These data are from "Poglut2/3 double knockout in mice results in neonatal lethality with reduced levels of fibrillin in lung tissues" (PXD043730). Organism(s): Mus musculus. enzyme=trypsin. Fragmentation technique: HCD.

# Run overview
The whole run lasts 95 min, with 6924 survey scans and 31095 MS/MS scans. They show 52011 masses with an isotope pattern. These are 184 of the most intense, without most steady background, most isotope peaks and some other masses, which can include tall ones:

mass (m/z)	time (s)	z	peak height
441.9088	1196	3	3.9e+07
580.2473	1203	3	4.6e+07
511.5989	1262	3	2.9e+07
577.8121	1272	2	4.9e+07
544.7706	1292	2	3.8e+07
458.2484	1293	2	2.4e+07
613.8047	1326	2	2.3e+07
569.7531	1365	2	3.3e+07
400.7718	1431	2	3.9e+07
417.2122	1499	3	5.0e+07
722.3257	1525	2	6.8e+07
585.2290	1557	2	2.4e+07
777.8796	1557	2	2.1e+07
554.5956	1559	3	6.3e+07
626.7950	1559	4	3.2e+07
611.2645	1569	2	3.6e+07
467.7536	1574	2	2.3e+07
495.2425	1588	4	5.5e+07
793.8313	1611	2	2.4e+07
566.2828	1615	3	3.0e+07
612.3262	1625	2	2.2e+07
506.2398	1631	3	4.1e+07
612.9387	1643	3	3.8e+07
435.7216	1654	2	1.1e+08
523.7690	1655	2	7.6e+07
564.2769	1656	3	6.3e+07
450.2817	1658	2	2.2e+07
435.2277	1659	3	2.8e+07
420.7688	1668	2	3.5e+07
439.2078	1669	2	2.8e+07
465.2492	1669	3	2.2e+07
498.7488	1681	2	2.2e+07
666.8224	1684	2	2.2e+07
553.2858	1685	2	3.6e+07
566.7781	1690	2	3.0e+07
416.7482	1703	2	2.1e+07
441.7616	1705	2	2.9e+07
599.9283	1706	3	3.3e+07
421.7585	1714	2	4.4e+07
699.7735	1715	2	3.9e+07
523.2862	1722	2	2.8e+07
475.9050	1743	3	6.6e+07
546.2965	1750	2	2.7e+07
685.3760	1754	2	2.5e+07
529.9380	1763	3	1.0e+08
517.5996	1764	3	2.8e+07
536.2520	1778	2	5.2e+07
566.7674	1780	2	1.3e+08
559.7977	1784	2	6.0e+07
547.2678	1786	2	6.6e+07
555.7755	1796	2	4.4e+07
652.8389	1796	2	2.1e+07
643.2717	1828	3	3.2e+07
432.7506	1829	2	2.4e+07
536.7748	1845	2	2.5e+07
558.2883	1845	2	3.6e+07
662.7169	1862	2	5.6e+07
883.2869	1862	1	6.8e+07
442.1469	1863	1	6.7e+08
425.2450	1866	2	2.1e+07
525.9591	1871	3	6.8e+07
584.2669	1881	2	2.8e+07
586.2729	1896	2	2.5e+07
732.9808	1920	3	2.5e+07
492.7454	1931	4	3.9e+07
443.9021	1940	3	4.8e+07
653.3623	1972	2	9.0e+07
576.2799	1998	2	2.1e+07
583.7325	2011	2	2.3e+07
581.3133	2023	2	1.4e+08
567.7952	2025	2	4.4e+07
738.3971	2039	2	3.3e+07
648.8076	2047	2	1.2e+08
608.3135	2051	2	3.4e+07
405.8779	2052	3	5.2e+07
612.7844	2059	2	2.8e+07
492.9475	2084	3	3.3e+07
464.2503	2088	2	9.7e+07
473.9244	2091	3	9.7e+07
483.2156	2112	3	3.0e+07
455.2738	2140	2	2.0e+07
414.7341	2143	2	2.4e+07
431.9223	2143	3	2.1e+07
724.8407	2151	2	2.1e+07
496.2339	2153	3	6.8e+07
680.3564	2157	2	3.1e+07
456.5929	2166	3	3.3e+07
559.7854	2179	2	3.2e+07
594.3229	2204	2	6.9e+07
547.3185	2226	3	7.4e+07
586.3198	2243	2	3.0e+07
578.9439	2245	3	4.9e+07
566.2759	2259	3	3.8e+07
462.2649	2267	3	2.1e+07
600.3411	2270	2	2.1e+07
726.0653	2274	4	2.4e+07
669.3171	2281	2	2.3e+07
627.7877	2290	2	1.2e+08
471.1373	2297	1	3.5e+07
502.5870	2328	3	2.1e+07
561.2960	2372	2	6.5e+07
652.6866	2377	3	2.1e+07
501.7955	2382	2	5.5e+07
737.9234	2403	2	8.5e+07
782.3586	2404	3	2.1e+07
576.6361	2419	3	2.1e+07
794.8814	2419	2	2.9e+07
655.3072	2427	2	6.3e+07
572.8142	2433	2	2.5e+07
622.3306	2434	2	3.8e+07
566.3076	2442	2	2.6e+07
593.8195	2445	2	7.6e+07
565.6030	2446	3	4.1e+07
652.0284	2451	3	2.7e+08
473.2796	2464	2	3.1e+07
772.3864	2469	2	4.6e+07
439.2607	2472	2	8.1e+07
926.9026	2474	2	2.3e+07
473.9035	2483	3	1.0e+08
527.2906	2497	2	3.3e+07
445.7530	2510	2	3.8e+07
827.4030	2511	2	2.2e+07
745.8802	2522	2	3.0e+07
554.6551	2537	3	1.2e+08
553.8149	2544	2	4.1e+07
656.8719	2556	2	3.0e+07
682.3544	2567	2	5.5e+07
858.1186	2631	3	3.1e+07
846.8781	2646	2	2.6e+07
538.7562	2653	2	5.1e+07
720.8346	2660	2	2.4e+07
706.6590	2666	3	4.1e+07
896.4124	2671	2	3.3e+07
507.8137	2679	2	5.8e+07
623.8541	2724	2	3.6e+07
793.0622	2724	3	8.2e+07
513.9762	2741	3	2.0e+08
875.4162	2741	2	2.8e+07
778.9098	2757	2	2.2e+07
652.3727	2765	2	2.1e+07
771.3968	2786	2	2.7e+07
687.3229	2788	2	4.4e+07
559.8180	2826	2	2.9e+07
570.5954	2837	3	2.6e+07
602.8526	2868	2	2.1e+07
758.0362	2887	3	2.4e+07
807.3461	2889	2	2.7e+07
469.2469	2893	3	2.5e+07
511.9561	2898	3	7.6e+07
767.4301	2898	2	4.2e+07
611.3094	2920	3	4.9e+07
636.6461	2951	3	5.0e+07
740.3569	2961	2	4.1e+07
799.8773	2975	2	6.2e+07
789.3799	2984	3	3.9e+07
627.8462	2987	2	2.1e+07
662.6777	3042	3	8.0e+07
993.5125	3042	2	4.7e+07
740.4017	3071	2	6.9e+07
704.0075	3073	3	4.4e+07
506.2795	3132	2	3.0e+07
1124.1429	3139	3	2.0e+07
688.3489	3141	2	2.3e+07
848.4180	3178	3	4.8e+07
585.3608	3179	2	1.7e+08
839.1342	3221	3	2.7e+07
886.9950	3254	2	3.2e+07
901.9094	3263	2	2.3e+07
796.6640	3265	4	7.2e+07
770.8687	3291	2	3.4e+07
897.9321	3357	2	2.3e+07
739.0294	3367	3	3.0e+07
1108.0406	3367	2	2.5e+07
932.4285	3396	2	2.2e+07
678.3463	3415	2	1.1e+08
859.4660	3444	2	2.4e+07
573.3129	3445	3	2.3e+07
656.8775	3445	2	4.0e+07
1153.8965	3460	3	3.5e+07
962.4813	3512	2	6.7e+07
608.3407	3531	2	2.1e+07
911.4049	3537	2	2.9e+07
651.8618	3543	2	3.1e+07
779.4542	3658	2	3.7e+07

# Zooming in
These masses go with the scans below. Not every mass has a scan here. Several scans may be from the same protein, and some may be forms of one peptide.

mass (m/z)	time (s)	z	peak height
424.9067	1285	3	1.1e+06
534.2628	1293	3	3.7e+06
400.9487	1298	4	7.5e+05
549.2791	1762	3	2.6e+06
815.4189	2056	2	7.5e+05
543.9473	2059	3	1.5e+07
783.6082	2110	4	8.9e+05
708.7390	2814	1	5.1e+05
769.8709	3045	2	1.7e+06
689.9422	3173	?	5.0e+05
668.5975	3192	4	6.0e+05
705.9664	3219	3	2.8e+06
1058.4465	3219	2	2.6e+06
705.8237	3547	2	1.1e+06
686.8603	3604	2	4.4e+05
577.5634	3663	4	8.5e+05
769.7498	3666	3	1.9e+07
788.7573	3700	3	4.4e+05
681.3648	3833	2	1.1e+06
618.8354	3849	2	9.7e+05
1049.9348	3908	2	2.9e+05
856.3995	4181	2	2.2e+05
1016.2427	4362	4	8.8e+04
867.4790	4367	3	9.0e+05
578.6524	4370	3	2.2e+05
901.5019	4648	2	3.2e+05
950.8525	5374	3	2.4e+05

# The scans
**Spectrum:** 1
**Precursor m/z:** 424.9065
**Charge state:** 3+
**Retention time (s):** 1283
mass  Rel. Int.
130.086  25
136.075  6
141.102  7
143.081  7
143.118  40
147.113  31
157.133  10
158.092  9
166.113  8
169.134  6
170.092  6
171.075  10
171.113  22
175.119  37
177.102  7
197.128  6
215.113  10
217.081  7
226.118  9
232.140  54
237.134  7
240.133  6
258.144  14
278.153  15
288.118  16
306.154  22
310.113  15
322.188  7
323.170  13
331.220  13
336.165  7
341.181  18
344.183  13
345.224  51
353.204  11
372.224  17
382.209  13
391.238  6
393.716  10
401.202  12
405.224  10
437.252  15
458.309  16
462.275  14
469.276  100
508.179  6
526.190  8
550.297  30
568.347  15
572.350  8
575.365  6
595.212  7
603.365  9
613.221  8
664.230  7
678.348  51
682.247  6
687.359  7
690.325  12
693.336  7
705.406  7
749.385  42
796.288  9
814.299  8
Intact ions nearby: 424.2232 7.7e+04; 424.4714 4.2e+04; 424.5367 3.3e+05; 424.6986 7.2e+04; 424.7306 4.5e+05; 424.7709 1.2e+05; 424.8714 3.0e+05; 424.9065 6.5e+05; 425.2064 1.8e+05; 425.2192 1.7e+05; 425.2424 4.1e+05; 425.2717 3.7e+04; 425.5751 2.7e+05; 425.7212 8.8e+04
First choice: QSALPAHVPPQK
Confidence: firm
Protein: Prosaposin (Psap, Q61207)
Fragment ions: {"130.086": "y1-17", "147.113": "y1", "258.144": "y2-17", "306.154": "int. PAH", "323.170": "int. PPQ", "344.183": "b7-18^2+", "353.204": "y6^2+", "372.224": "y3", "382.209": "b4-18", "393.716": "b8-18^2+", "405.224": "int. PAHV", "437.252": "y8^2+", "469.276": "y4", "550.297": "b6-18", "568.347": "y5", "687.359": "b7-18", "705.406": "y6"}
Likely co-fragmented peptide: DGHSESSNLIGR [z=3] - y1 175.119, y2 232.140, b3 310.113, y3 345.224, y4 458.309, b5 526.190, y5 572.350, b6 613.221, b8 814.299

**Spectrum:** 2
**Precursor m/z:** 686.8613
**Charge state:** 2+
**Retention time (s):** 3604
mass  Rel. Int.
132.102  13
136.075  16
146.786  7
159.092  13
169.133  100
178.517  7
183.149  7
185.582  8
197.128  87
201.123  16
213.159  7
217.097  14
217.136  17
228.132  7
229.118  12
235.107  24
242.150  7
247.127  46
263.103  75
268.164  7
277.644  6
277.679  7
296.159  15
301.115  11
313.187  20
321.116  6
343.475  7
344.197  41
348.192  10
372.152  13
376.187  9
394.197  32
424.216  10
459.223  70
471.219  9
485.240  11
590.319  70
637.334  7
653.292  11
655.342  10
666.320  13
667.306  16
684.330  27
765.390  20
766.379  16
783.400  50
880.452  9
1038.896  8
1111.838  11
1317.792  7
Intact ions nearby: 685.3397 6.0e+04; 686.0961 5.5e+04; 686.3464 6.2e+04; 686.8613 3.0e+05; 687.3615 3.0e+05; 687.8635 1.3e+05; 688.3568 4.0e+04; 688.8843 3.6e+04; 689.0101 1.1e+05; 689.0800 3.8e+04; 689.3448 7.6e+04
First choice: QALQGDAVPVFDL
Confidence: firm
Protein: 6-phosphogluconolactonase (Pgls, Q9CQ60)
Fragment ions: {"132.102": "y1", "229.118": "y2-18", "247.127": "y2", "268.164": "int. AVP", "296.159": "b3-17", "301.115": "int. QGD", "313.187": "b3", "344.197": "int. PVF", "372.152": "int. QGDA", "376.187": "y3-18", "394.197": "y3", "424.216": "b4-17", "459.223": "int. PVFD", "590.319": "y5", "666.320": "b7-18", "667.306": "b7-17", "684.330": "b7", "765.390": "b8-18", "766.379": "b8-17", "783.400": "b8", "880.452": "b9"}

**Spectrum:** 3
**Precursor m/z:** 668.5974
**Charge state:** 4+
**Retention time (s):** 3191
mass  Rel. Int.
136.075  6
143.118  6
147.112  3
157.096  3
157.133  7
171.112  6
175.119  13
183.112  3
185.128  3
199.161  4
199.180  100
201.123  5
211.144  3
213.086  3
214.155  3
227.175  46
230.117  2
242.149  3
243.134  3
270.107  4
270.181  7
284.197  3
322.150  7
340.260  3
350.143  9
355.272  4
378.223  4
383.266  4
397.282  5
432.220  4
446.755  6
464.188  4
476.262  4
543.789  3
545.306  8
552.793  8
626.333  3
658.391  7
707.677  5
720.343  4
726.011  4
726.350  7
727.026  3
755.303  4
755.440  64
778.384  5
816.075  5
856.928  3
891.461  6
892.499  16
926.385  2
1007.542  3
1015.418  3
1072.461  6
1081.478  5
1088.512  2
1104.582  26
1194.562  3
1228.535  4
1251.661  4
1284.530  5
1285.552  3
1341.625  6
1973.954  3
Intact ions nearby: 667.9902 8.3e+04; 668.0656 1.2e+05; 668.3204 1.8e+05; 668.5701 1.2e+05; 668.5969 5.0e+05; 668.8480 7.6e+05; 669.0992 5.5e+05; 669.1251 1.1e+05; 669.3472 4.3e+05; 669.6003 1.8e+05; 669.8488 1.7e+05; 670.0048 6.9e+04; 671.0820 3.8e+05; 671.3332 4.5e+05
First choice: LILGVGPDGHTC[+57.0215]SLFPDHPLLQER
Confidence: firm
Protein: 6-phosphogluconolactonase (Pgls, Q9CQ60)
Fragment ions: {"143.118": "int. LG-28", "157.096": "int. GV", "171.112": "int. LG", "175.119": "y1", "183.112": "int. SL-18", "199.180": "a2", "201.123": "int. SL", "211.144": "int. PL", "213.086": "int. PD", "214.155": "int. LQ-28", "227.175": "b2", "242.149": "int. LQ", "270.107": "int. GPD", "270.181": "int. LGV", "284.197": "int. ILG", "340.260": "b3", "350.143": "int. PDH", "378.223": "y6^2+", "383.266": "int. ILGV", "397.282": "b4", "432.220": "y3", "446.755": "y7^2+", "543.789": "y9-18^2+", "545.306": "y4", "552.793": "y9^2+", "626.333": "y10^2+", "658.391": "y5", "726.011": "y19^3+", "726.350": "y19^3+ 13C", "755.440": "y6", "856.928": "y14^2+", "892.499": "y7", "1007.542": "y8", "1088.512": "y19^2+", "1104.582": "y9", "1251.661": "y10"}

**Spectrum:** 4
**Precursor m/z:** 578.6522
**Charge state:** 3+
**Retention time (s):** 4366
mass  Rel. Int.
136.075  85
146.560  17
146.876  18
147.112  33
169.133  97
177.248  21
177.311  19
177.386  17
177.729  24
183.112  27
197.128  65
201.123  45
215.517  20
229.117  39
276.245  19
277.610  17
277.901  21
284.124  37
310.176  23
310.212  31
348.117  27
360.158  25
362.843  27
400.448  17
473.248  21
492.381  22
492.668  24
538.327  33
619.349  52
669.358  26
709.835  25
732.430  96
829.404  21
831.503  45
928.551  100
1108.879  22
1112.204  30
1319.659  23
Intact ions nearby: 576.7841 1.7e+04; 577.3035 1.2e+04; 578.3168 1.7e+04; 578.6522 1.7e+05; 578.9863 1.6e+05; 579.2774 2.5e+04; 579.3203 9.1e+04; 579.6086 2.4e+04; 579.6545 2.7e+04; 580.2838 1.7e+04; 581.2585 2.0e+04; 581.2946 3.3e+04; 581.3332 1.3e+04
First choice: EVVDSYLPVILDMIK
Confidence: good
Protein: Prosaposin (Psap, Q61207)
Fragment ions: {"136.075": "Y immonium", "147.112": "y1", "201.123": "a2", "229.117": "b2", "310.176": "y5^2+", "310.212": "int. LPV", "360.158": "int. LDM", "619.349": "y5", "669.358": "int. PVILDM", "732.430": "y6", "831.503": "y7", "928.551": "y8"}

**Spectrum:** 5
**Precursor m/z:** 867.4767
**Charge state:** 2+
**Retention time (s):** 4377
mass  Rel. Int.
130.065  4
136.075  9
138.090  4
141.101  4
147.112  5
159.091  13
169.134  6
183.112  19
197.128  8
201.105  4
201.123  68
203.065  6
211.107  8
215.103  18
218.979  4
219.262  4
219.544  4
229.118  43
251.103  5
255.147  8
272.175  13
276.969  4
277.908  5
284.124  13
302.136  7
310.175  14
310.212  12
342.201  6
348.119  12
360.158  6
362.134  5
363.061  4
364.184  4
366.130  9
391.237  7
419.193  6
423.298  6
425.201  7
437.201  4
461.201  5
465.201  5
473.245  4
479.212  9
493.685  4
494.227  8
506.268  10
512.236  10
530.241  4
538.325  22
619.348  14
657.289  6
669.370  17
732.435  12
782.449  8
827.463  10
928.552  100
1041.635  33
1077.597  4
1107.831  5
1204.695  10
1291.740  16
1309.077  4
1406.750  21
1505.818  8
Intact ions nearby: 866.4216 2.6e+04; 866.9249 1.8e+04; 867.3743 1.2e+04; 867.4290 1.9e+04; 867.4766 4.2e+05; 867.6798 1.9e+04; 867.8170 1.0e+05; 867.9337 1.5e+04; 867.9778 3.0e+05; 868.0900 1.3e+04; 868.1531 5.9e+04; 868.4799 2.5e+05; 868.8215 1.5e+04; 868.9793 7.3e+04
Same neutral mass as scan 4, in a different charge state and at about the same time. The peaks in common include scan 4's b2, y1, y5, y6 and y8.
First choice: EVVDSYLPVILDMIK
Confidence: firm
Protein: Prosaposin (Psap, Q61207)
Fragment ions: {"136.075": "Y immonium", "147.112": "y1", "169.134": "int. PV-28", "197.128": "int. PV", "201.123": "a2", "203.065": "int. DS", "211.107": "b2-18", "215.103": "int. VD", "229.118": "b2", "251.103": "int. SY", "284.124": "int. VDS-18", "302.136": "int. VDS", "310.175": "b3-18", "310.212": "int. LPV", "342.201": "int. ILD", "348.119": "int. DSY-18", "360.158": "int. LDM", "364.184": "int. SYL", "366.130": "int. DSY", "391.237": "y3", "423.298": "int. LPVI", "425.201": "b4-18", "473.245": "int. ILDM", "479.212": "int. DSYL", "506.268": "y4", "512.236": "b5-18", "530.241": "b5", "538.325": "int. PVILD", "619.348": "y5", "732.435": "y6", "928.552": "y8", "1041.635": "y9", "1204.695": "y10", "1291.740": "y11", "1406.750": "y12", "1505.818": "y13"}

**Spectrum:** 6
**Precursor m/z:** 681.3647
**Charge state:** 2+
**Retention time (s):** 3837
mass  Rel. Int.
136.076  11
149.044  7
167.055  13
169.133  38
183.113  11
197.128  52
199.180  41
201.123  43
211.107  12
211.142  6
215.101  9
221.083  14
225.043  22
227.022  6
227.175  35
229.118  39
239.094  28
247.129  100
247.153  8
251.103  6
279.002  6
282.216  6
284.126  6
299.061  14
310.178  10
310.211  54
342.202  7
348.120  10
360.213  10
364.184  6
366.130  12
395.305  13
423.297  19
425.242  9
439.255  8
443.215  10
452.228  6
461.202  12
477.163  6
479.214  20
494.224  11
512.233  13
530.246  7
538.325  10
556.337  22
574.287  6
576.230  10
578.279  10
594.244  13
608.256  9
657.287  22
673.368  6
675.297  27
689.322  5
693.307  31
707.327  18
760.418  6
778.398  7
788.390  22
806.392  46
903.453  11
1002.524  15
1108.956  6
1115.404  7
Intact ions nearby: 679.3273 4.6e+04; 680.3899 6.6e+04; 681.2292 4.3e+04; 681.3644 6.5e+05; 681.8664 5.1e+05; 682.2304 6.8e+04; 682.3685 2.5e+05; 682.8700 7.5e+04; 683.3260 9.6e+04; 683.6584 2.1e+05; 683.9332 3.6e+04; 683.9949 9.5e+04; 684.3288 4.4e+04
Compared with scan 4, the neutral mass is about 372.22 Da lighter. Shared peaks include scan 4's b2. Shifted by that mass: that scan's y5 to 247.129 (y2 here), y6 to 360.213 (y3 here), y8 to 556.337 (y5 here).
First choice: EVVDSYLPVILD
Confidence: firm
Protein: Prosaposin (Psap, Q61207)
Fragment ions: {"136.076": "Y immonium", "169.133": "int. PV-28", "197.128": "int. PV", "199.180": "int. IL-28", "201.123": "a2", "211.107": "b2-18", "211.142": "int. LP", "215.101": "int. VD", "227.175": "int. IL", "229.118": "b2", "247.129": "y2", "251.103": "int. SY", "310.178": "b3-18", "310.211": "int. LPV", "342.202": "y3-18", "348.120": "int. DSY-18", "360.213": "y3", "364.184": "int. SYL", "366.130": "int. DSY", "423.297": "int. LPVI", "443.215": "b4", "479.214": "int. DSYL", "512.233": "b5-18", "530.246": "b5", "538.325": "y5-18", "556.337": "y5", "675.297": "b6-18", "693.307": "b6", "778.398": "a7", "788.390": "b7-18", "806.392": "b7", "903.453": "b8", "1002.524": "b9"}

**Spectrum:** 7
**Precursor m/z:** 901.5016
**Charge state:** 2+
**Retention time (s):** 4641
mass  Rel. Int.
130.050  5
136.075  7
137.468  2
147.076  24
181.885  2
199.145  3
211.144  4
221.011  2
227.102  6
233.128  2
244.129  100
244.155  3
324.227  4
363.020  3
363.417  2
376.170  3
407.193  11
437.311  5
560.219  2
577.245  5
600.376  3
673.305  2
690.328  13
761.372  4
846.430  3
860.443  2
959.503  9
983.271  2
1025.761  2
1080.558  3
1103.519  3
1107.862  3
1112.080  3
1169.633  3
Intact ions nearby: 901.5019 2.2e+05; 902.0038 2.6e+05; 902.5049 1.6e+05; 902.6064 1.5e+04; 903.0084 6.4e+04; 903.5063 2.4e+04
First choice: VVAPFMSNIPLLLYPQ
Confidence: good
Protein: Prosaposin (Psap, Q61207)
Fragment ions: {"130.050": "y1-17", "136.075": "Y immonium", "147.076": "y1", "199.145": "b2", "211.144": "int. IP", "227.102": "y2-17", "244.129": "y2", "324.227": "int. IPL", "376.170": "int. PFM", "407.193": "y3", "437.311": "int. IPLL", "577.245": "int. PFMSN", "600.376": "int. PLLLY", "690.328": "int. PFMSNI", "846.430": "b8", "959.503": "b9", "1169.633": "b11"}

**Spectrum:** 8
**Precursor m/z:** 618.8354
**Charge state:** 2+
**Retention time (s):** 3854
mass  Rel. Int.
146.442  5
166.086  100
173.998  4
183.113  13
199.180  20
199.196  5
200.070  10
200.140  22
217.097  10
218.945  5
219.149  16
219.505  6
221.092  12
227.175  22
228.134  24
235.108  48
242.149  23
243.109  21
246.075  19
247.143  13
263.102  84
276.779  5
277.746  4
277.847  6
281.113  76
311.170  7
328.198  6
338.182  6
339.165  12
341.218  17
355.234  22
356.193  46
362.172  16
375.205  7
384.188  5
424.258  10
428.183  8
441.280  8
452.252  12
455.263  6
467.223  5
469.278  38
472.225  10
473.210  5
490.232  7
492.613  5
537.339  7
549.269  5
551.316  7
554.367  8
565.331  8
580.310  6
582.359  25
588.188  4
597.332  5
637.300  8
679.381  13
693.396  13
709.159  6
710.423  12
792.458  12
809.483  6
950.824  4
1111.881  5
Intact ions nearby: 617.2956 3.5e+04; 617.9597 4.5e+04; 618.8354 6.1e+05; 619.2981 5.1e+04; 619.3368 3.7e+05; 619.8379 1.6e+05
First choice: ILQNIQVFDF
Confidence: firm
Protein: Aldo-keto reductase family 1 member A1 (Akr1a1, Q9JII6)
Fragment ions: {"166.086": "y1", "199.180": "a2", "200.140": "int. NI-28", "219.149": "int. VF-28", "227.175": "b2", "228.134": "int. NI", "242.149": "int. LQ", "243.109": "int. QN", "247.143": "int. VF", "263.102": "y2-18", "281.113": "y2", "341.218": "int. IQV", "355.234": "b3", "356.193": "int. LQN", "362.172": "int. VFD", "375.205": "int. QVF", "428.183": "y3", "441.280": "a4", "452.252": "b4-17", "455.263": "int. NIQV", "469.278": "b4", "490.232": "int. QVFD", "554.367": "a5", "565.331": "b5-17", "582.359": "b5", "637.300": "y5-18", "693.396": "b6-17", "710.423": "b6", "792.458": "b7-17", "809.483": "b7"}

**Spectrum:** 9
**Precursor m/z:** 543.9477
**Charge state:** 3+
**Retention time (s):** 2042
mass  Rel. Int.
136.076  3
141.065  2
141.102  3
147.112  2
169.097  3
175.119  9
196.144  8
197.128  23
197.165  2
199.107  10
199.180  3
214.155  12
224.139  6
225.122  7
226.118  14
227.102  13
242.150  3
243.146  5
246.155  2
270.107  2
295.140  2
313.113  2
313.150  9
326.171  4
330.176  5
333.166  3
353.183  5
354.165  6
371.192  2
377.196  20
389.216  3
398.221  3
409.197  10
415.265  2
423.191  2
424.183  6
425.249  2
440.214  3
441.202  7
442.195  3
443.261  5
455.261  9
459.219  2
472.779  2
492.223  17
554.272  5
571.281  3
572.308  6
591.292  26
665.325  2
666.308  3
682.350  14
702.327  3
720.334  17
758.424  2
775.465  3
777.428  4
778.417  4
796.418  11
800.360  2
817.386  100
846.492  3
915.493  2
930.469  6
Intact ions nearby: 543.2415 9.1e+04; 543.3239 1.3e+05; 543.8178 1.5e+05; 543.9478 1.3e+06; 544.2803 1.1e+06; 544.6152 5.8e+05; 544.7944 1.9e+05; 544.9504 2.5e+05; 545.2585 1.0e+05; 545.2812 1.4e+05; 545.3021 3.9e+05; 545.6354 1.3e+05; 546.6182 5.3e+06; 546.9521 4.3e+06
First choice: QLESNKIPEVDMAR
Confidence: firm
Protein: Prosaposin (Psap, Q61207)
Fragment ions: {"175.119": "y1", "199.107": "int. PE-28", "214.155": "a2", "224.139": "b2-18", "225.122": "b2-17", "227.102": "int. PE", "242.150": "b2", "243.146": "int. NK", "246.155": "y2", "326.171": "int. PEV", "330.176": "int. SNK", "353.183": "b3-18", "354.165": "b3-17", "371.192": "b3", "377.196": "y3", "398.221": "b7-18^2+", "409.197": "y7^2+", "440.214": "b4-18", "441.202": "b4-17", "443.261": "int. SNKI", "459.219": "int. ESNK", "492.223": "y4", "591.292": "y5", "682.350": "b6-18", "702.327": "y6-18", "720.334": "y6", "796.418": "b7-17", "800.360": "y7-17", "817.386": "y7", "930.469": "y8"}

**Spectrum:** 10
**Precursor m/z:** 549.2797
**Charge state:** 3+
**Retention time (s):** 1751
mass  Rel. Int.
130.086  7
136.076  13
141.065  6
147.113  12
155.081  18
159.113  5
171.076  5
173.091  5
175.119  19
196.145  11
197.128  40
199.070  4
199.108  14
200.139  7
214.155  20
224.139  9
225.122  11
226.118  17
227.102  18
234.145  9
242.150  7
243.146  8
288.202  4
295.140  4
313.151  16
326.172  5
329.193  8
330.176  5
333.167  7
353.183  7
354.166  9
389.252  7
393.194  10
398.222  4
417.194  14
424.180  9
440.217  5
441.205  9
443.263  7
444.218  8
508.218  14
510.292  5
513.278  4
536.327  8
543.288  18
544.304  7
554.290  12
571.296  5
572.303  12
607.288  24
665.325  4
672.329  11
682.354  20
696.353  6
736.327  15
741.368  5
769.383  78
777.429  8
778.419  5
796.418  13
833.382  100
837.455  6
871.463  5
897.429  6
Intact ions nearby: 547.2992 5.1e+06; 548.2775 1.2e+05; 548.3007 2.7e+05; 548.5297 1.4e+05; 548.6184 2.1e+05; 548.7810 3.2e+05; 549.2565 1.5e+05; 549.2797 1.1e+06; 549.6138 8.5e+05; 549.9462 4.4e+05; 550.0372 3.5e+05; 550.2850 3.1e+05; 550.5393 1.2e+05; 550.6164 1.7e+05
Relative to scan 9, this peptide measures about 16.00 Da heavier. The peaks in common include that scan's b2 and y1. Shifted by that mass: scan 9's y3 to 393.194, y4 to 508.218, y5 to 607.288, y6 to 736.327, y7 to 833.382.
First choice: QLESNKIPEVDM[+15.9949]AR
Confidence: firm
Protein: Prosaposin (Psap, Q61207)
Fragment ions: {"175.119": "y1", "214.155": "a2", "224.139": "b2-18", "225.122": "b2-17", "242.150": "b2", "295.140": "y5-18^2+", "326.172": "int. PEV", "329.193": "y3-64", "330.176": "int. SNK", "353.183": "b3-18", "354.166": "b3-17", "393.194": "y3", "398.222": "b7-18^2+", "417.194": "y7^2+", "440.217": "b4-18", "443.263": "int. SNKI", "444.218": "y4-64", "508.218": "y4", "543.288": "y5-64", "607.288": "y5", "672.329": "y6-64", "682.354": "b6-18", "736.327": "y6", "769.383": "y7-64", "796.418": "b7-17", "833.382": "y7"}

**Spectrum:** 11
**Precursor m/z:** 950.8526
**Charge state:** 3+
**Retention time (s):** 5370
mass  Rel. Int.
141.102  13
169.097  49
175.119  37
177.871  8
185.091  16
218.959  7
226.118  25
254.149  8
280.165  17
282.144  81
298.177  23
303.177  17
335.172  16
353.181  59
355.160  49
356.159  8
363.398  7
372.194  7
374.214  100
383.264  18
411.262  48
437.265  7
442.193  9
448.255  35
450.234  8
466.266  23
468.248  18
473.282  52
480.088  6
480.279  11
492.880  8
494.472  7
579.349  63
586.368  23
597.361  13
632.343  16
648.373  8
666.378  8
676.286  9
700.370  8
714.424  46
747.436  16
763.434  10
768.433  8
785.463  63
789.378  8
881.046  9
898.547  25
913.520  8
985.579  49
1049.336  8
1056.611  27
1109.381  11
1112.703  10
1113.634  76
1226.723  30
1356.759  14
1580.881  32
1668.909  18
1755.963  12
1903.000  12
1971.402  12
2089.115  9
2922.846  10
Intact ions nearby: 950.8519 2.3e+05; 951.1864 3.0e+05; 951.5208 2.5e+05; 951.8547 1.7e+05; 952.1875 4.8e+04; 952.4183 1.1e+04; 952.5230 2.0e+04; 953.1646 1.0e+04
First choice: [+42.0106]-AAPAPSLISVFSSPQELGASLAQLVAQR
Confidence: firm
Protein: 6-phosphogluconolactonase (Pgls, Q9CQ60)
Fragment ions: {"141.102": "int. AP-28", "169.097": "int. AP", "175.119": "y1", "185.091": "b2", "226.118": "int. PQ", "254.149": "a3", "280.165": "int. PSL-18", "282.144": "b3", "298.177": "int. PSL", "303.177": "y2", "335.172": "b4-18", "353.181": "b4", "355.160": "int. PQE", "374.214": "y3", "411.262": "int. PSLI", "442.193": "int. SPQE", "450.234": "b5", "466.266": "int. PAPSL", "468.248": "int. PQEL", "473.282": "y4", "579.349": "int. PAPSLI", "586.368": "y5", "597.361": "int. PSLISV", "632.343": "b7-18", "714.424": "y6", "763.434": "b8", "768.433": "y7-17", "785.463": "y7", "898.547": "y8", "985.579": "y9", "1056.611": "y10", "1113.634": "y11", "1226.723": "y12", "1580.881": "y15"}

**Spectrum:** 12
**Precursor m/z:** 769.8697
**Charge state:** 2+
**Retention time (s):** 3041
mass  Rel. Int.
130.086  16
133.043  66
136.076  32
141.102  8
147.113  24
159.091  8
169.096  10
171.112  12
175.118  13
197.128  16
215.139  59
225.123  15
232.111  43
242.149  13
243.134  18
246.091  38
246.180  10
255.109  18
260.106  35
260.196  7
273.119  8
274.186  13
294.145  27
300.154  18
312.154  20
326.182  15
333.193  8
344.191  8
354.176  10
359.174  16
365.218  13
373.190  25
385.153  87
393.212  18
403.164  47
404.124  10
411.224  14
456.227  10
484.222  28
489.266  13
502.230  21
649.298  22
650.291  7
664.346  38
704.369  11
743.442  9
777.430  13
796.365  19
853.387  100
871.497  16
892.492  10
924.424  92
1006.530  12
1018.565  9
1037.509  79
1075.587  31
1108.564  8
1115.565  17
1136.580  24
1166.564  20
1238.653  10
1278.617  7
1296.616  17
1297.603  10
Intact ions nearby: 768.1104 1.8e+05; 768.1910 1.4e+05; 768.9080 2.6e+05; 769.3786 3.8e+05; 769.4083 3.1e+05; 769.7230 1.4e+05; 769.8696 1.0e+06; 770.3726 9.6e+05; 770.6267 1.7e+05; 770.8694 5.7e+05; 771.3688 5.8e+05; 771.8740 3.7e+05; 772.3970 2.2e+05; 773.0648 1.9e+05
First choice: EIC[+57.0215]VLAGFC[+57.0215]NEVK
Confidence: firm
Protein: Prosaposin (Psap, Q61207)
Fragment ions: {"130.086": "y1-17", "133.043": "C(cam) immonium", "147.113": "y1", "215.139": "a2", "225.123": "b2-18", "232.111": "int. C[+57.0215]V-28", "242.149": "int. LAG", "243.134": "b2", "246.180": "y2", "260.106": "int. C[+57.0215]V", "373.190": "int. IC[+57.0215]V", "385.153": "b3-18", "403.164": "b3", "404.124": "int. C[+57.0215]NE", "484.222": "b4-18", "489.266": "y4", "502.230": "b4", "649.298": "y5", "796.365": "y6", "853.387": "y7", "924.424": "y8", "1037.509": "y9", "1136.580": "y10", "1296.616": "y11"}

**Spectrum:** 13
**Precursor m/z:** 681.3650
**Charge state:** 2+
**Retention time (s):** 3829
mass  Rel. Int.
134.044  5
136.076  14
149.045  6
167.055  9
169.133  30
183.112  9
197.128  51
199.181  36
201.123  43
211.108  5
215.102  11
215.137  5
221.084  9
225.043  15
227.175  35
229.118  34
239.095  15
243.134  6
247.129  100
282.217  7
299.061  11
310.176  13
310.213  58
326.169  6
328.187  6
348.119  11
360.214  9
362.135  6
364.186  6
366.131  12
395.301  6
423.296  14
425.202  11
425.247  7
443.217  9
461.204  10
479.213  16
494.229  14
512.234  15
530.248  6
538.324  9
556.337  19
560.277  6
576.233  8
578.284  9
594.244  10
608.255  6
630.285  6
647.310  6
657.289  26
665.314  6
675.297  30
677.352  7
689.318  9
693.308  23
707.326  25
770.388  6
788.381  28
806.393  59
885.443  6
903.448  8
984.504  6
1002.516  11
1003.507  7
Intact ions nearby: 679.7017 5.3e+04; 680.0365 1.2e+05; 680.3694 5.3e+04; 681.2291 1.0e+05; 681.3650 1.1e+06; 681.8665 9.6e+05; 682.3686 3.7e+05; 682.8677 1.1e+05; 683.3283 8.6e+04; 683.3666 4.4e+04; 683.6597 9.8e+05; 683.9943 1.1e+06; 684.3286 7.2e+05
The same precursor as scan 6 and at about the same time. Shared peaks include that scan's b5, b6, b7, b8, b9, y2, y3 and y5.
First choice: EVVDSYLPVILD
Confidence: firm
Protein: Prosaposin (Psap, Q61207)
Fragment ions: {"134.044": "y1", "136.076": "Y immonium", "169.133": "int. PV-28", "197.128": "int. PV", "199.181": "int. IL-28", "201.123": "a2", "211.108": "b2-18", "215.102": "int. VD", "227.175": "int. IL", "229.118": "b2", "247.129": "y2", "310.176": "b3-18", "310.213": "int. LPV", "328.187": "b3", "348.119": "int. DSY-18", "360.214": "y3", "364.186": "int. SYL", "366.131": "int. DSY", "423.296": "int. LPVI", "425.202": "b4-18", "443.217": "b4", "479.213": "int. DSYL", "512.234": "b5-18", "530.248": "b5", "538.324": "y5-18", "556.337": "y5", "665.314": "a6", "675.297": "b6-18", "693.308": "b6", "788.381": "b7-18", "806.393": "b7", "885.443": "b8-18", "903.448": "b8", "984.504": "b9-18", "1002.516": "b9"}

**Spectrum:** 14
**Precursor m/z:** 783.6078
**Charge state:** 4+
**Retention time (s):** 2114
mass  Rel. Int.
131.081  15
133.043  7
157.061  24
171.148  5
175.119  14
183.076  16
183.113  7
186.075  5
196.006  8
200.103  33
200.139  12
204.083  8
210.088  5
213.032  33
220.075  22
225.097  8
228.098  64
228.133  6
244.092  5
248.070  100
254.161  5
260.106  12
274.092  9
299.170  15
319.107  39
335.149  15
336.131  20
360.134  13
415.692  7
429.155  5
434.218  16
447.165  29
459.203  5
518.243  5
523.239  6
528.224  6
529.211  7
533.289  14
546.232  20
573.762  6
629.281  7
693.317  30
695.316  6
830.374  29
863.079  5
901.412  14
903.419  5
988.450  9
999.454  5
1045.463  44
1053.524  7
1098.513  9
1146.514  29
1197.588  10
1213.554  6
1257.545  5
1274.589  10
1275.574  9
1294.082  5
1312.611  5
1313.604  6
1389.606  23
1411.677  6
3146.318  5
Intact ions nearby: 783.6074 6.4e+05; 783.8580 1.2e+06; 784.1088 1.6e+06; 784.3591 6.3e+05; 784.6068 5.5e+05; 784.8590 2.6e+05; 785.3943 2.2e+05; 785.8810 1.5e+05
First choice: SC[+57.0215]AQVVC[+57.0215]PRPQSC[+57.0215]LVDQTGSAHC[+57.0215]VVC[+57.0215]R
Confidence: firm
Protein: Follistatin-related protein 3 (Fstl3, Q9EQC7)
Fragment ions: {"133.043": "C(cam) immonium", "175.119": "y1", "200.103": "int. AQ", "200.139": "int. QV-28", "220.075": "a2", "228.133": "int. QV", "244.092": "int. DQ", "248.070": "b2", "254.161": "int. PR", "260.106": "int. VC[+57.0215]", "299.170": "int. AQV", "319.107": "b3", "335.149": "y2", "360.134": "int. C[+57.0215]AQ", "415.692": "y6^2+", "429.155": "b4-18", "434.218": "y3", "447.165": "b4", "459.203": "int. C[+57.0215]AQV", "523.239": "y9^2+", "528.224": "b5-18", "529.211": "b5-17", "533.289": "y4", "546.232": "b5", "573.762": "y10^2+", "629.281": "y11-17^2+", "693.317": "y5", "830.374": "y6", "901.412": "y7", "988.450": "y8", "1045.463": "y9", "1146.514": "y10", "1257.545": "y11-17", "1389.606": "y12"}

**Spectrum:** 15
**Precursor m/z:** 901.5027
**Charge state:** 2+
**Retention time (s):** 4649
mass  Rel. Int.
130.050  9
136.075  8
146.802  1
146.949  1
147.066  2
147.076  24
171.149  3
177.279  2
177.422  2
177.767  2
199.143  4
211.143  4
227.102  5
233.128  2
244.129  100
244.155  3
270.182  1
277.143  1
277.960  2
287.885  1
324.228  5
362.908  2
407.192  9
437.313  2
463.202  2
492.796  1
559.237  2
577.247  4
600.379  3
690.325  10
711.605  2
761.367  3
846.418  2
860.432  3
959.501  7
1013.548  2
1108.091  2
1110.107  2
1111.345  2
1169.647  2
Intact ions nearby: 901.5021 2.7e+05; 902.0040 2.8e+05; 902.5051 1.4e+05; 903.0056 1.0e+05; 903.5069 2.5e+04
Same precursor as scan 7 and at about the same time. Shared peaks include scan 7's b2, b8, b9, b11, y1, y2 and y3.
First choice: VVAPFMSNIPLLLYPQ
Confidence: firm
Protein: Prosaposin (Psap, Q61207)
Fragment ions: {"130.050": "y1-17", "136.075": "Y immonium", "147.076": "y1", "171.149": "a2", "199.143": "b2", "211.143": "int. IP", "227.102": "y2-17", "244.129": "y2", "270.182": "b3", "324.228": "int. IPL", "407.192": "y3", "437.313": "int. IPLL", "463.202": "int. PFMS", "577.247": "int. PFMSN", "600.379": "int. PLLLY", "690.325": "int. PFMSNI", "846.418": "b8", "959.501": "b9", "1169.647": "b11"}

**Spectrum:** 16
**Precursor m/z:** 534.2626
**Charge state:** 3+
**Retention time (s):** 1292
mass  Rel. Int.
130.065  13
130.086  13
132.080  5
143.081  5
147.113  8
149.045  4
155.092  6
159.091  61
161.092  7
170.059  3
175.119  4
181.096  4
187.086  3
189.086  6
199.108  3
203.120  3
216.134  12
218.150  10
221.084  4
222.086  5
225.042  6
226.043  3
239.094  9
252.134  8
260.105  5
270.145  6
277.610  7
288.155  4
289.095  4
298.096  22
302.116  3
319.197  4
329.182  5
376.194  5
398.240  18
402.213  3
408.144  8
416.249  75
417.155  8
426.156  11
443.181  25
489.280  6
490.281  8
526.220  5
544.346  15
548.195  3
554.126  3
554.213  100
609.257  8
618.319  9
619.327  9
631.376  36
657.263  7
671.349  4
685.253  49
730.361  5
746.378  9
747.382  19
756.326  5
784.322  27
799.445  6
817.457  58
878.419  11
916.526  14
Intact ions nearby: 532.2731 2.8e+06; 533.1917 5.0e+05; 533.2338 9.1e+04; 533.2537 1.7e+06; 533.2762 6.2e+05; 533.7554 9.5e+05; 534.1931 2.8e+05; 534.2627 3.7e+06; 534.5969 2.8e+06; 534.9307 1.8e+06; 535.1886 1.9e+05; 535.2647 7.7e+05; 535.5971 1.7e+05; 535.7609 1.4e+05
First choice: HC[+57.0215]QQMVWSKPTAK
Confidence: firm
Protein: Prosaposin (Psap, Q61207)
Fragment ions: {"130.086": "y1-17", "147.113": "y1", "159.091": "W immonium", "181.096": "int. PT-18", "199.108": "int. PT", "216.134": "int. SK", "218.150": "y2", "252.134": "int. PTA-18", "260.105": "int. QM", "270.145": "int. PTA", "277.610": "b4^2+", "289.095": "int. C[+57.0215]Q", "298.096": "b2", "319.197": "y3", "398.240": "y4-18", "402.213": "int. WSK", "408.144": "b3-18", "416.249": "y4", "417.155": "int. C[+57.0215]QQ", "426.156": "b3", "526.220": "a4", "544.346": "y5", "548.195": "int. C[+57.0215]QQM", "554.213": "b4", "631.376": "y6", "657.263": "a5", "685.253": "b5", "756.326": "a6", "784.322": "b6", "799.445": "y7-18", "817.457": "y7", "916.526": "y8"}
Likely co-fragmented peptide: STMQELNSR [z=2] - y1 175.119, b2 189.086, y3 376.194, y4 489.280, y5 618.319, y6 746.378

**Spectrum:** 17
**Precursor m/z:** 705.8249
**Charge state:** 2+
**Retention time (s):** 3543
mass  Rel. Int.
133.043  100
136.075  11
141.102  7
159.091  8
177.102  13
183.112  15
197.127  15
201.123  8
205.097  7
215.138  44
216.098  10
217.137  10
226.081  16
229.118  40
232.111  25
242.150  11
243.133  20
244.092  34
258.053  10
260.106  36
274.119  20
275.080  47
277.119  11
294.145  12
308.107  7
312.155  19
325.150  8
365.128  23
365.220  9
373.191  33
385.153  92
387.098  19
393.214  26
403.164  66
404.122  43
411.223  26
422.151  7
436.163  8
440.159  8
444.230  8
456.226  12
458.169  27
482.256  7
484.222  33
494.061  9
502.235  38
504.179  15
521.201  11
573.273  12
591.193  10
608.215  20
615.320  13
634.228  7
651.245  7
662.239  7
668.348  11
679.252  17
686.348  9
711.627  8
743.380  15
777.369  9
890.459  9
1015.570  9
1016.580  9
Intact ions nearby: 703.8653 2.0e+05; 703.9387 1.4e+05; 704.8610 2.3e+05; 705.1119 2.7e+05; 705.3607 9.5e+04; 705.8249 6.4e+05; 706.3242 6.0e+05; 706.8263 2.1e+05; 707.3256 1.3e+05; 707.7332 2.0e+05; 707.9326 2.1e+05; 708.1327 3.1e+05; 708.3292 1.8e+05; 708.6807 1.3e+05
Against scan 12, the neutral mass is about 128.09 Da lighter. The peaks in common include scan 12's b2, b3 and b4. Shifted by that mass: that scan's y5 to 521.201 (y4 here).
First choice: EIC[+57.0215]VLAGFC[+57.0215]NEV
Confidence: firm
Protein: Prosaposin (Psap, Q61207)
Fragment ions: {"133.043": "C(cam) immonium", "215.138": "a2", "229.118": "y2-18", "242.150": "int. LAG", "243.133": "b2", "365.128": "int. GFC[+57.0215]", "373.191": "int. IC[+57.0215]V", "385.153": "b3-18", "403.164": "b3", "404.122": "int. C[+57.0215]NE", "422.151": "int. FC[+57.0215]N", "436.163": "int. AGFC[+57.0215]", "444.230": "int. C[+57.0215]VLA", "484.222": "b4-18", "502.235": "b4", "504.179": "y4-17", "521.201": "y4", "615.320": "b5", "651.245": "y5-17", "668.348": "b6-18", "686.348": "b6", "743.380": "b7", "890.459": "b8"}

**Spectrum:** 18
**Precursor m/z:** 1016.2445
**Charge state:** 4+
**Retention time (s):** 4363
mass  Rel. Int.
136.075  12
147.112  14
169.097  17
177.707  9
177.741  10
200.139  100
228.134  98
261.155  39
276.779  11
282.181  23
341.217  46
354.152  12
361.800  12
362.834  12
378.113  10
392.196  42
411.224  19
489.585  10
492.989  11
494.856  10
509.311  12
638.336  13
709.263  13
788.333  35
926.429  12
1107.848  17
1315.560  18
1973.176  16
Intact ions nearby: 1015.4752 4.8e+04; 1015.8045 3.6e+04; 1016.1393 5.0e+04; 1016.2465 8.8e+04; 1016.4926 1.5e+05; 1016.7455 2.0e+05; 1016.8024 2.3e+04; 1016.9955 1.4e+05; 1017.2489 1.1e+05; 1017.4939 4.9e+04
First choice: NILPALEMMDPYEQNLVQAHNVILC[+57.0215]QTC[+57.0215]QFVMNK
Confidence: good
Protein: Prosaposin (Psap, Q61207)
Fragment ions: {"136.075": "Y immonium", "147.112": "y1", "169.097": "int. PA", "200.139": "a2", "228.134": "b2", "261.155": "y2", "282.181": "int. LPA", "341.217": "b3", "378.113": "int. MMD", "392.196": "y3", "411.224": "int. PALE", "509.311": "b5", "638.336": "y5", "926.429": "y7", "1315.560": "y10"}

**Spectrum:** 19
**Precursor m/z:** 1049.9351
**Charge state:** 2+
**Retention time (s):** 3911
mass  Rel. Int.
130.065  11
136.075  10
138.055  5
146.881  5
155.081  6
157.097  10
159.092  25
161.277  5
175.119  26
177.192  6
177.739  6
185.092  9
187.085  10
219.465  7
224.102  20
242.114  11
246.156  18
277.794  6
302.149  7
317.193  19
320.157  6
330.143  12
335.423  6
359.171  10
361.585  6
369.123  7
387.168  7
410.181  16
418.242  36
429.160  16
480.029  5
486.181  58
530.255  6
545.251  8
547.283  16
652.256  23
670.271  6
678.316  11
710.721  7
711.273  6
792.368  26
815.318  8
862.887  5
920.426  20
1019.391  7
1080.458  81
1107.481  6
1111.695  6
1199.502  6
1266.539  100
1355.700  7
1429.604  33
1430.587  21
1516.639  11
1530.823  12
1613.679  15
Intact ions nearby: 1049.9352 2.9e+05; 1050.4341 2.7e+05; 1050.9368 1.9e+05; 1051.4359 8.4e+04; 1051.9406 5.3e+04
First choice: C[+39.9949]VWGPSYWC[+57.0215]QNMETAAR
Confidence: fair
Protein: Prosaposin (Psap, Q61207), if the peptide is right
Fragment ions: {"136.075": "Y immonium", "155.081": "int. GP", "157.097": "int. PS-28", "159.092": "W immonium", "175.119": "y1", "185.092": "int. PS", "224.102": "int. GPS-18", "242.114": "int. GPS", "246.156": "y2", "317.193": "y3", "418.242": "y4", "429.160": "b3", "486.181": "b4", "530.255": "y5-17", "547.283": "y5", "652.256": "b6-18", "670.271": "b6", "678.316": "y6", "792.368": "y7", "815.318": "b7-18", "920.426": "y8", "1080.458": "y9", "1266.539": "y10", "1429.604": "y11", "1516.639": "y12", "1613.679": "y13"}

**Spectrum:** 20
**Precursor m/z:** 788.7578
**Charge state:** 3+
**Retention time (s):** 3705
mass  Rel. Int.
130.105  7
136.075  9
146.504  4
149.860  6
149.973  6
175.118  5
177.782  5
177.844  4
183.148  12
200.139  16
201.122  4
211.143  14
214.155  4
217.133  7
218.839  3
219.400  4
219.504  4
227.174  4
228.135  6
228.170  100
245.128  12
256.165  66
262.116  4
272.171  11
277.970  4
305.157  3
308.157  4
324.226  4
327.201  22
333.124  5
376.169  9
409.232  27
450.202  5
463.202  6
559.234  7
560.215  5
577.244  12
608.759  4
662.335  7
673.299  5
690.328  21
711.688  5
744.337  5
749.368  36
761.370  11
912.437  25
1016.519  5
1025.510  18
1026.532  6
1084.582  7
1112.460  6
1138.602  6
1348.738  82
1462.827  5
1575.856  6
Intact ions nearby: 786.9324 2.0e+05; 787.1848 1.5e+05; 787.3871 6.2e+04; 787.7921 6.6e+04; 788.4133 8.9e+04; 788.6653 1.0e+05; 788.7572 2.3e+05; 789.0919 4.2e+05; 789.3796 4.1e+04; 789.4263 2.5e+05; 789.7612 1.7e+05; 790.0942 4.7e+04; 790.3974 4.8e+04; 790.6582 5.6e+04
First choice: [+57.0215]-VVAPFMSNIPLLLYPQDHPR
Confidence: fair
Protein: Prosaposin (Psap, Q61207), if the peptide is right
Fragment ions: {"136.075": "Y immonium", "175.118": "y1", "183.148": "int. IP-28", "200.139": "int. NI-28", "211.143": "int. IP", "217.133": "int. PF-28", "227.174": "int. LL", "228.135": "int. NI", "228.170": "a2", "245.128": "int. PF", "256.165": "b2", "272.171": "y2", "324.226": "int. IPL", "327.201": "b3", "333.124": "int. MSN", "376.169": "int. PFM", "409.232": "y3", "463.202": "int. PFMS", "577.244": "int. PFMSN", "690.328": "int. PFMSNI", "749.368": "y6", "912.437": "y7", "1016.519": "b9", "1025.510": "y8", "1138.602": "y9", "1348.738": "y11", "1575.856": "y13"}

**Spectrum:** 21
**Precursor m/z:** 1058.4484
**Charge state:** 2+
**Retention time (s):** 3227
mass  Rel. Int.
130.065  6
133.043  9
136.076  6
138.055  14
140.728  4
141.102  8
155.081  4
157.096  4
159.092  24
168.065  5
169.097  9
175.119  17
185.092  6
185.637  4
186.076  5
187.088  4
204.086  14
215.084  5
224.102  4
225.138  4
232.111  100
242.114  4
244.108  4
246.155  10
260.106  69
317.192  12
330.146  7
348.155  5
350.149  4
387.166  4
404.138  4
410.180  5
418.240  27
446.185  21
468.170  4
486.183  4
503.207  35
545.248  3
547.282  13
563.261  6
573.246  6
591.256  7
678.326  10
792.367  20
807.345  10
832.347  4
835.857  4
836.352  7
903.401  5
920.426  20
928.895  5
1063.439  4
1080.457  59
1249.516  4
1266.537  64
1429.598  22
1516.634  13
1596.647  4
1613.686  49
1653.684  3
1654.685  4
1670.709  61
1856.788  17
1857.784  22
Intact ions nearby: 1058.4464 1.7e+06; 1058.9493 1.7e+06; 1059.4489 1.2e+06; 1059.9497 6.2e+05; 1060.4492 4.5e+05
First choice: C[+57.0215]VWGPSYWC[+57.0215]QNMETAAR
Confidence: firm
Protein: Prosaposin (Psap, Q61207)
Fragment ions: {"133.043": "a1", "136.076": "Y immonium", "155.081": "int. GP", "157.096": "int. PS-28", "159.092": "W immonium", "175.119": "y1", "185.092": "int. PS", "224.102": "int. GPS-18", "232.111": "a2", "242.114": "int. GPS", "244.108": "int. WG", "246.155": "y2", "260.106": "b2", "317.192": "y3", "330.146": "int. PSY-18", "348.155": "int. PSY", "350.149": "int. YW", "418.240": "y4", "446.185": "b3", "503.207": "b4", "547.282": "y5", "678.326": "y6", "792.367": "y7", "807.345": "y13^2+", "832.347": "b7-18", "835.857": "y14^2+", "836.352": "y14^2+ 13C", "903.401": "y8-17", "920.426": "y8", "928.895": "y15^2+", "1063.439": "y9-17", "1080.457": "y9", "1249.516": "y10-17", "1266.537": "y10", "1429.598": "y11", "1516.634": "y12", "1596.647": "y13-17", "1613.686": "y13", "1653.684": "y14-17", "1654.685": "y14-17 13C", "1670.709": "y14", "1856.788": "y15", "1857.784": "y15 13C"}

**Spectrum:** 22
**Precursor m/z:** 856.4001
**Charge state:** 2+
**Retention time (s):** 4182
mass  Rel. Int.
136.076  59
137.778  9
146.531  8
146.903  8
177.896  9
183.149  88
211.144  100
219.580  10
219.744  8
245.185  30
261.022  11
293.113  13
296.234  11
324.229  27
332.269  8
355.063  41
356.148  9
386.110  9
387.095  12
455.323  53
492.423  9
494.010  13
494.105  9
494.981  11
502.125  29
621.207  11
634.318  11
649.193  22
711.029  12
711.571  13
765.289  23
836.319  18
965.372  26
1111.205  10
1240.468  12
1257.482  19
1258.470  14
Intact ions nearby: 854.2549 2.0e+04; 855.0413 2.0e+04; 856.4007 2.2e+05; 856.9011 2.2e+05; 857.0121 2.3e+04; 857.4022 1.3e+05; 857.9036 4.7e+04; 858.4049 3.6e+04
First choice: QC[+57.0215]DDFVAEYEPLLL
Confidence: good
Protein: Prosaposin (Psap, Q61207)
Fragment ions: {"136.076": "Y immonium", "245.185": "y2", "324.229": "int. PLL", "386.110": "b3-18", "387.095": "b3-17", "455.323": "y4", "502.125": "b4-17", "649.193": "b5-17", "765.289": "b6", "836.319": "b7", "965.372": "b8", "1240.468": "b10-17", "1257.482": "b10"}

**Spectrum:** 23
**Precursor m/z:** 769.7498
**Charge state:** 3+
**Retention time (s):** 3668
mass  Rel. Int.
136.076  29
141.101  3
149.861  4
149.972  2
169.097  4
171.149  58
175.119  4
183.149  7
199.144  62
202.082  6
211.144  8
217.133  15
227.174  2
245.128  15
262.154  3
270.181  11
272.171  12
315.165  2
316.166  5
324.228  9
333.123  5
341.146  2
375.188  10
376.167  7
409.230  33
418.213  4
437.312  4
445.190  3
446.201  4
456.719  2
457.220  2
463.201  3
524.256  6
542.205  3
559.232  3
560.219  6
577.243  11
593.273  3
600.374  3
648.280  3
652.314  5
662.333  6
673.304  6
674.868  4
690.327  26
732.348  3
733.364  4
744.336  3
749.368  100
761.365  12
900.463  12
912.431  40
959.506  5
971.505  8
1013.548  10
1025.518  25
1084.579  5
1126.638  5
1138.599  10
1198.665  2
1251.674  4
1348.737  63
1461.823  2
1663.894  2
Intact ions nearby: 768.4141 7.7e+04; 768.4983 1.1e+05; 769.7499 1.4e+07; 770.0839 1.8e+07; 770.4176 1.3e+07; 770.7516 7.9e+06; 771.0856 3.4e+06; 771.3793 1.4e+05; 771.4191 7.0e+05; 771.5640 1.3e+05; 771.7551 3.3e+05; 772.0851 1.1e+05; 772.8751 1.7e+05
Relative to scan 15, this peptide measures about 505.24 Da heavier. The peaks in common include scan 15's b2, b3 and b9. Moved by the same mass: scan 15's y1 to 652.314 (y5 here), y2 to 749.368 (y6 here), y3 to 912.431 (y7 here).
First choice: VVAPFMSNIPLLLYPQDHPR
Confidence: firm
Protein: Prosaposin (Psap, Q61207)
Fragment ions: {"136.076": "Y immonium", "141.101": "int. AP-28", "169.097": "int. AP", "171.149": "a2", "175.119": "y1", "183.149": "int. IP-28", "199.144": "b2", "202.082": "int. SN", "211.144": "int. IP", "217.133": "int. PF-28", "227.174": "int. LL", "245.128": "int. PF", "270.181": "b3", "272.171": "y2", "315.165": "int. SNI", "316.166": "int. APF", "324.228": "int. IPL", "333.123": "int. MSN", "341.146": "int. PQD", "375.188": "y6^2+", "376.167": "int. PFM", "409.230": "y3", "437.312": "int. IPLL", "456.719": "y7^2+", "457.220": "y7^2+ 13C", "463.201": "int. PFMS", "524.256": "y4", "577.243": "int. PFMSN", "600.374": "int. PLLLY", "652.314": "y5", "674.868": "y11^2+", "690.327": "int. PFMSNI", "732.348": "y6-17", "749.368": "y6", "912.431": "y7", "959.506": "b9", "1025.518": "y8", "1138.599": "y9", "1251.674": "y10", "1348.737": "y11", "1461.823": "y12"}

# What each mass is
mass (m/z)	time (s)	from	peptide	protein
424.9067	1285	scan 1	QSALPAHVPPQK	Psap
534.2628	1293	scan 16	HC[+57.0215]QQMVWSKPTAK	Psap
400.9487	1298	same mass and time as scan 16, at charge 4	HC[+57.0215]QQMVWSKPTAK	Psap
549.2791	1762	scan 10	QLESNKIPEVDM[+15.9949]AR	Psap
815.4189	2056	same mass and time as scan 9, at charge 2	QLESNKIPEVDMAR	Psap
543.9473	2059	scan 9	QLESNKIPEVDMAR	Psap
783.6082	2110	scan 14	SC[+57.0215]AQVVC[+57.0215]PRPQSC[+57.0215]LVDQTGSAHC[+57.0215]VVC[+57.0215]R	Fstl3
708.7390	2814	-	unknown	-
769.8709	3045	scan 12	EIC[+57.0215]VLAGFC[+57.0215]NEVK	Psap
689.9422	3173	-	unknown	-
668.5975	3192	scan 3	LILGVGPDGHTC[+57.0215]SLFPDHPLLQER	Pgls
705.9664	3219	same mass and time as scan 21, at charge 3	C[+57.0215]VWGPSYWC[+57.0215]QNMETAAR	Psap
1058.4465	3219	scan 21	C[+57.0215]VWGPSYWC[+57.0215]QNMETAAR	Psap
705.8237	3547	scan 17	EIC[+57.0215]VLAGFC[+57.0215]NEV	Psap
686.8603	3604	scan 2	QALQGDAVPVFDL	Pgls
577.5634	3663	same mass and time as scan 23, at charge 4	VVAPFMSNIPLLLYPQDHPR	Psap
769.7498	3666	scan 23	VVAPFMSNIPLLLYPQDHPR	Psap
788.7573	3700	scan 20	[+57.0215]-VVAPFMSNIPLLLYPQDHPR (uncertain)	Psap, if the peptide is right
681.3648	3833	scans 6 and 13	EVVDSYLPVILD	Psap
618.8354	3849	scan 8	ILQNIQVFDF	Akr1a1
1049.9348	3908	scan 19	C[+39.9949]VWGPSYWC[+57.0215]QNMETAAR (uncertain)	Psap, if the peptide is right
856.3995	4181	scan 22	QC[+57.0215]DDFVAEYEPLLL	Psap
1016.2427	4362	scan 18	NILPALEMMDPYEQNLVQAHNVILC[+57.0215]QTC[+57.0215]QFVMNK	Psap
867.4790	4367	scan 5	EVVDSYLPVILDMIK	Psap
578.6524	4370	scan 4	EVVDSYLPVILDMIK	Psap
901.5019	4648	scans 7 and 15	VVAPFMSNIPLLLYPQ	Psap
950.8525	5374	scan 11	[+42.0106]-AAPAPSLISVFSSPQELGASLAQLVAQR	Pgls

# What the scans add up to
- Scans 1, 4, 5, 6, 7, 9, 10, 12, 13, 15, 16, 17, 18, 21, 22 and 23: 12 peptides of Prosaposin (Psap, Q61207). These scans cover residues 47-59, 108-122, 152-185, 265-277, 293-326, 426-437, 483-496 and 528-544 of its 557 residues. Scans 19 and 20 may belong here too.
- Scans 2, 3 and 11: 3 peptides of 6-phosphogluconolactonase (Pgls, Q9CQ60). These scans cover residues 2-29 and 132-168 of its 257 residues.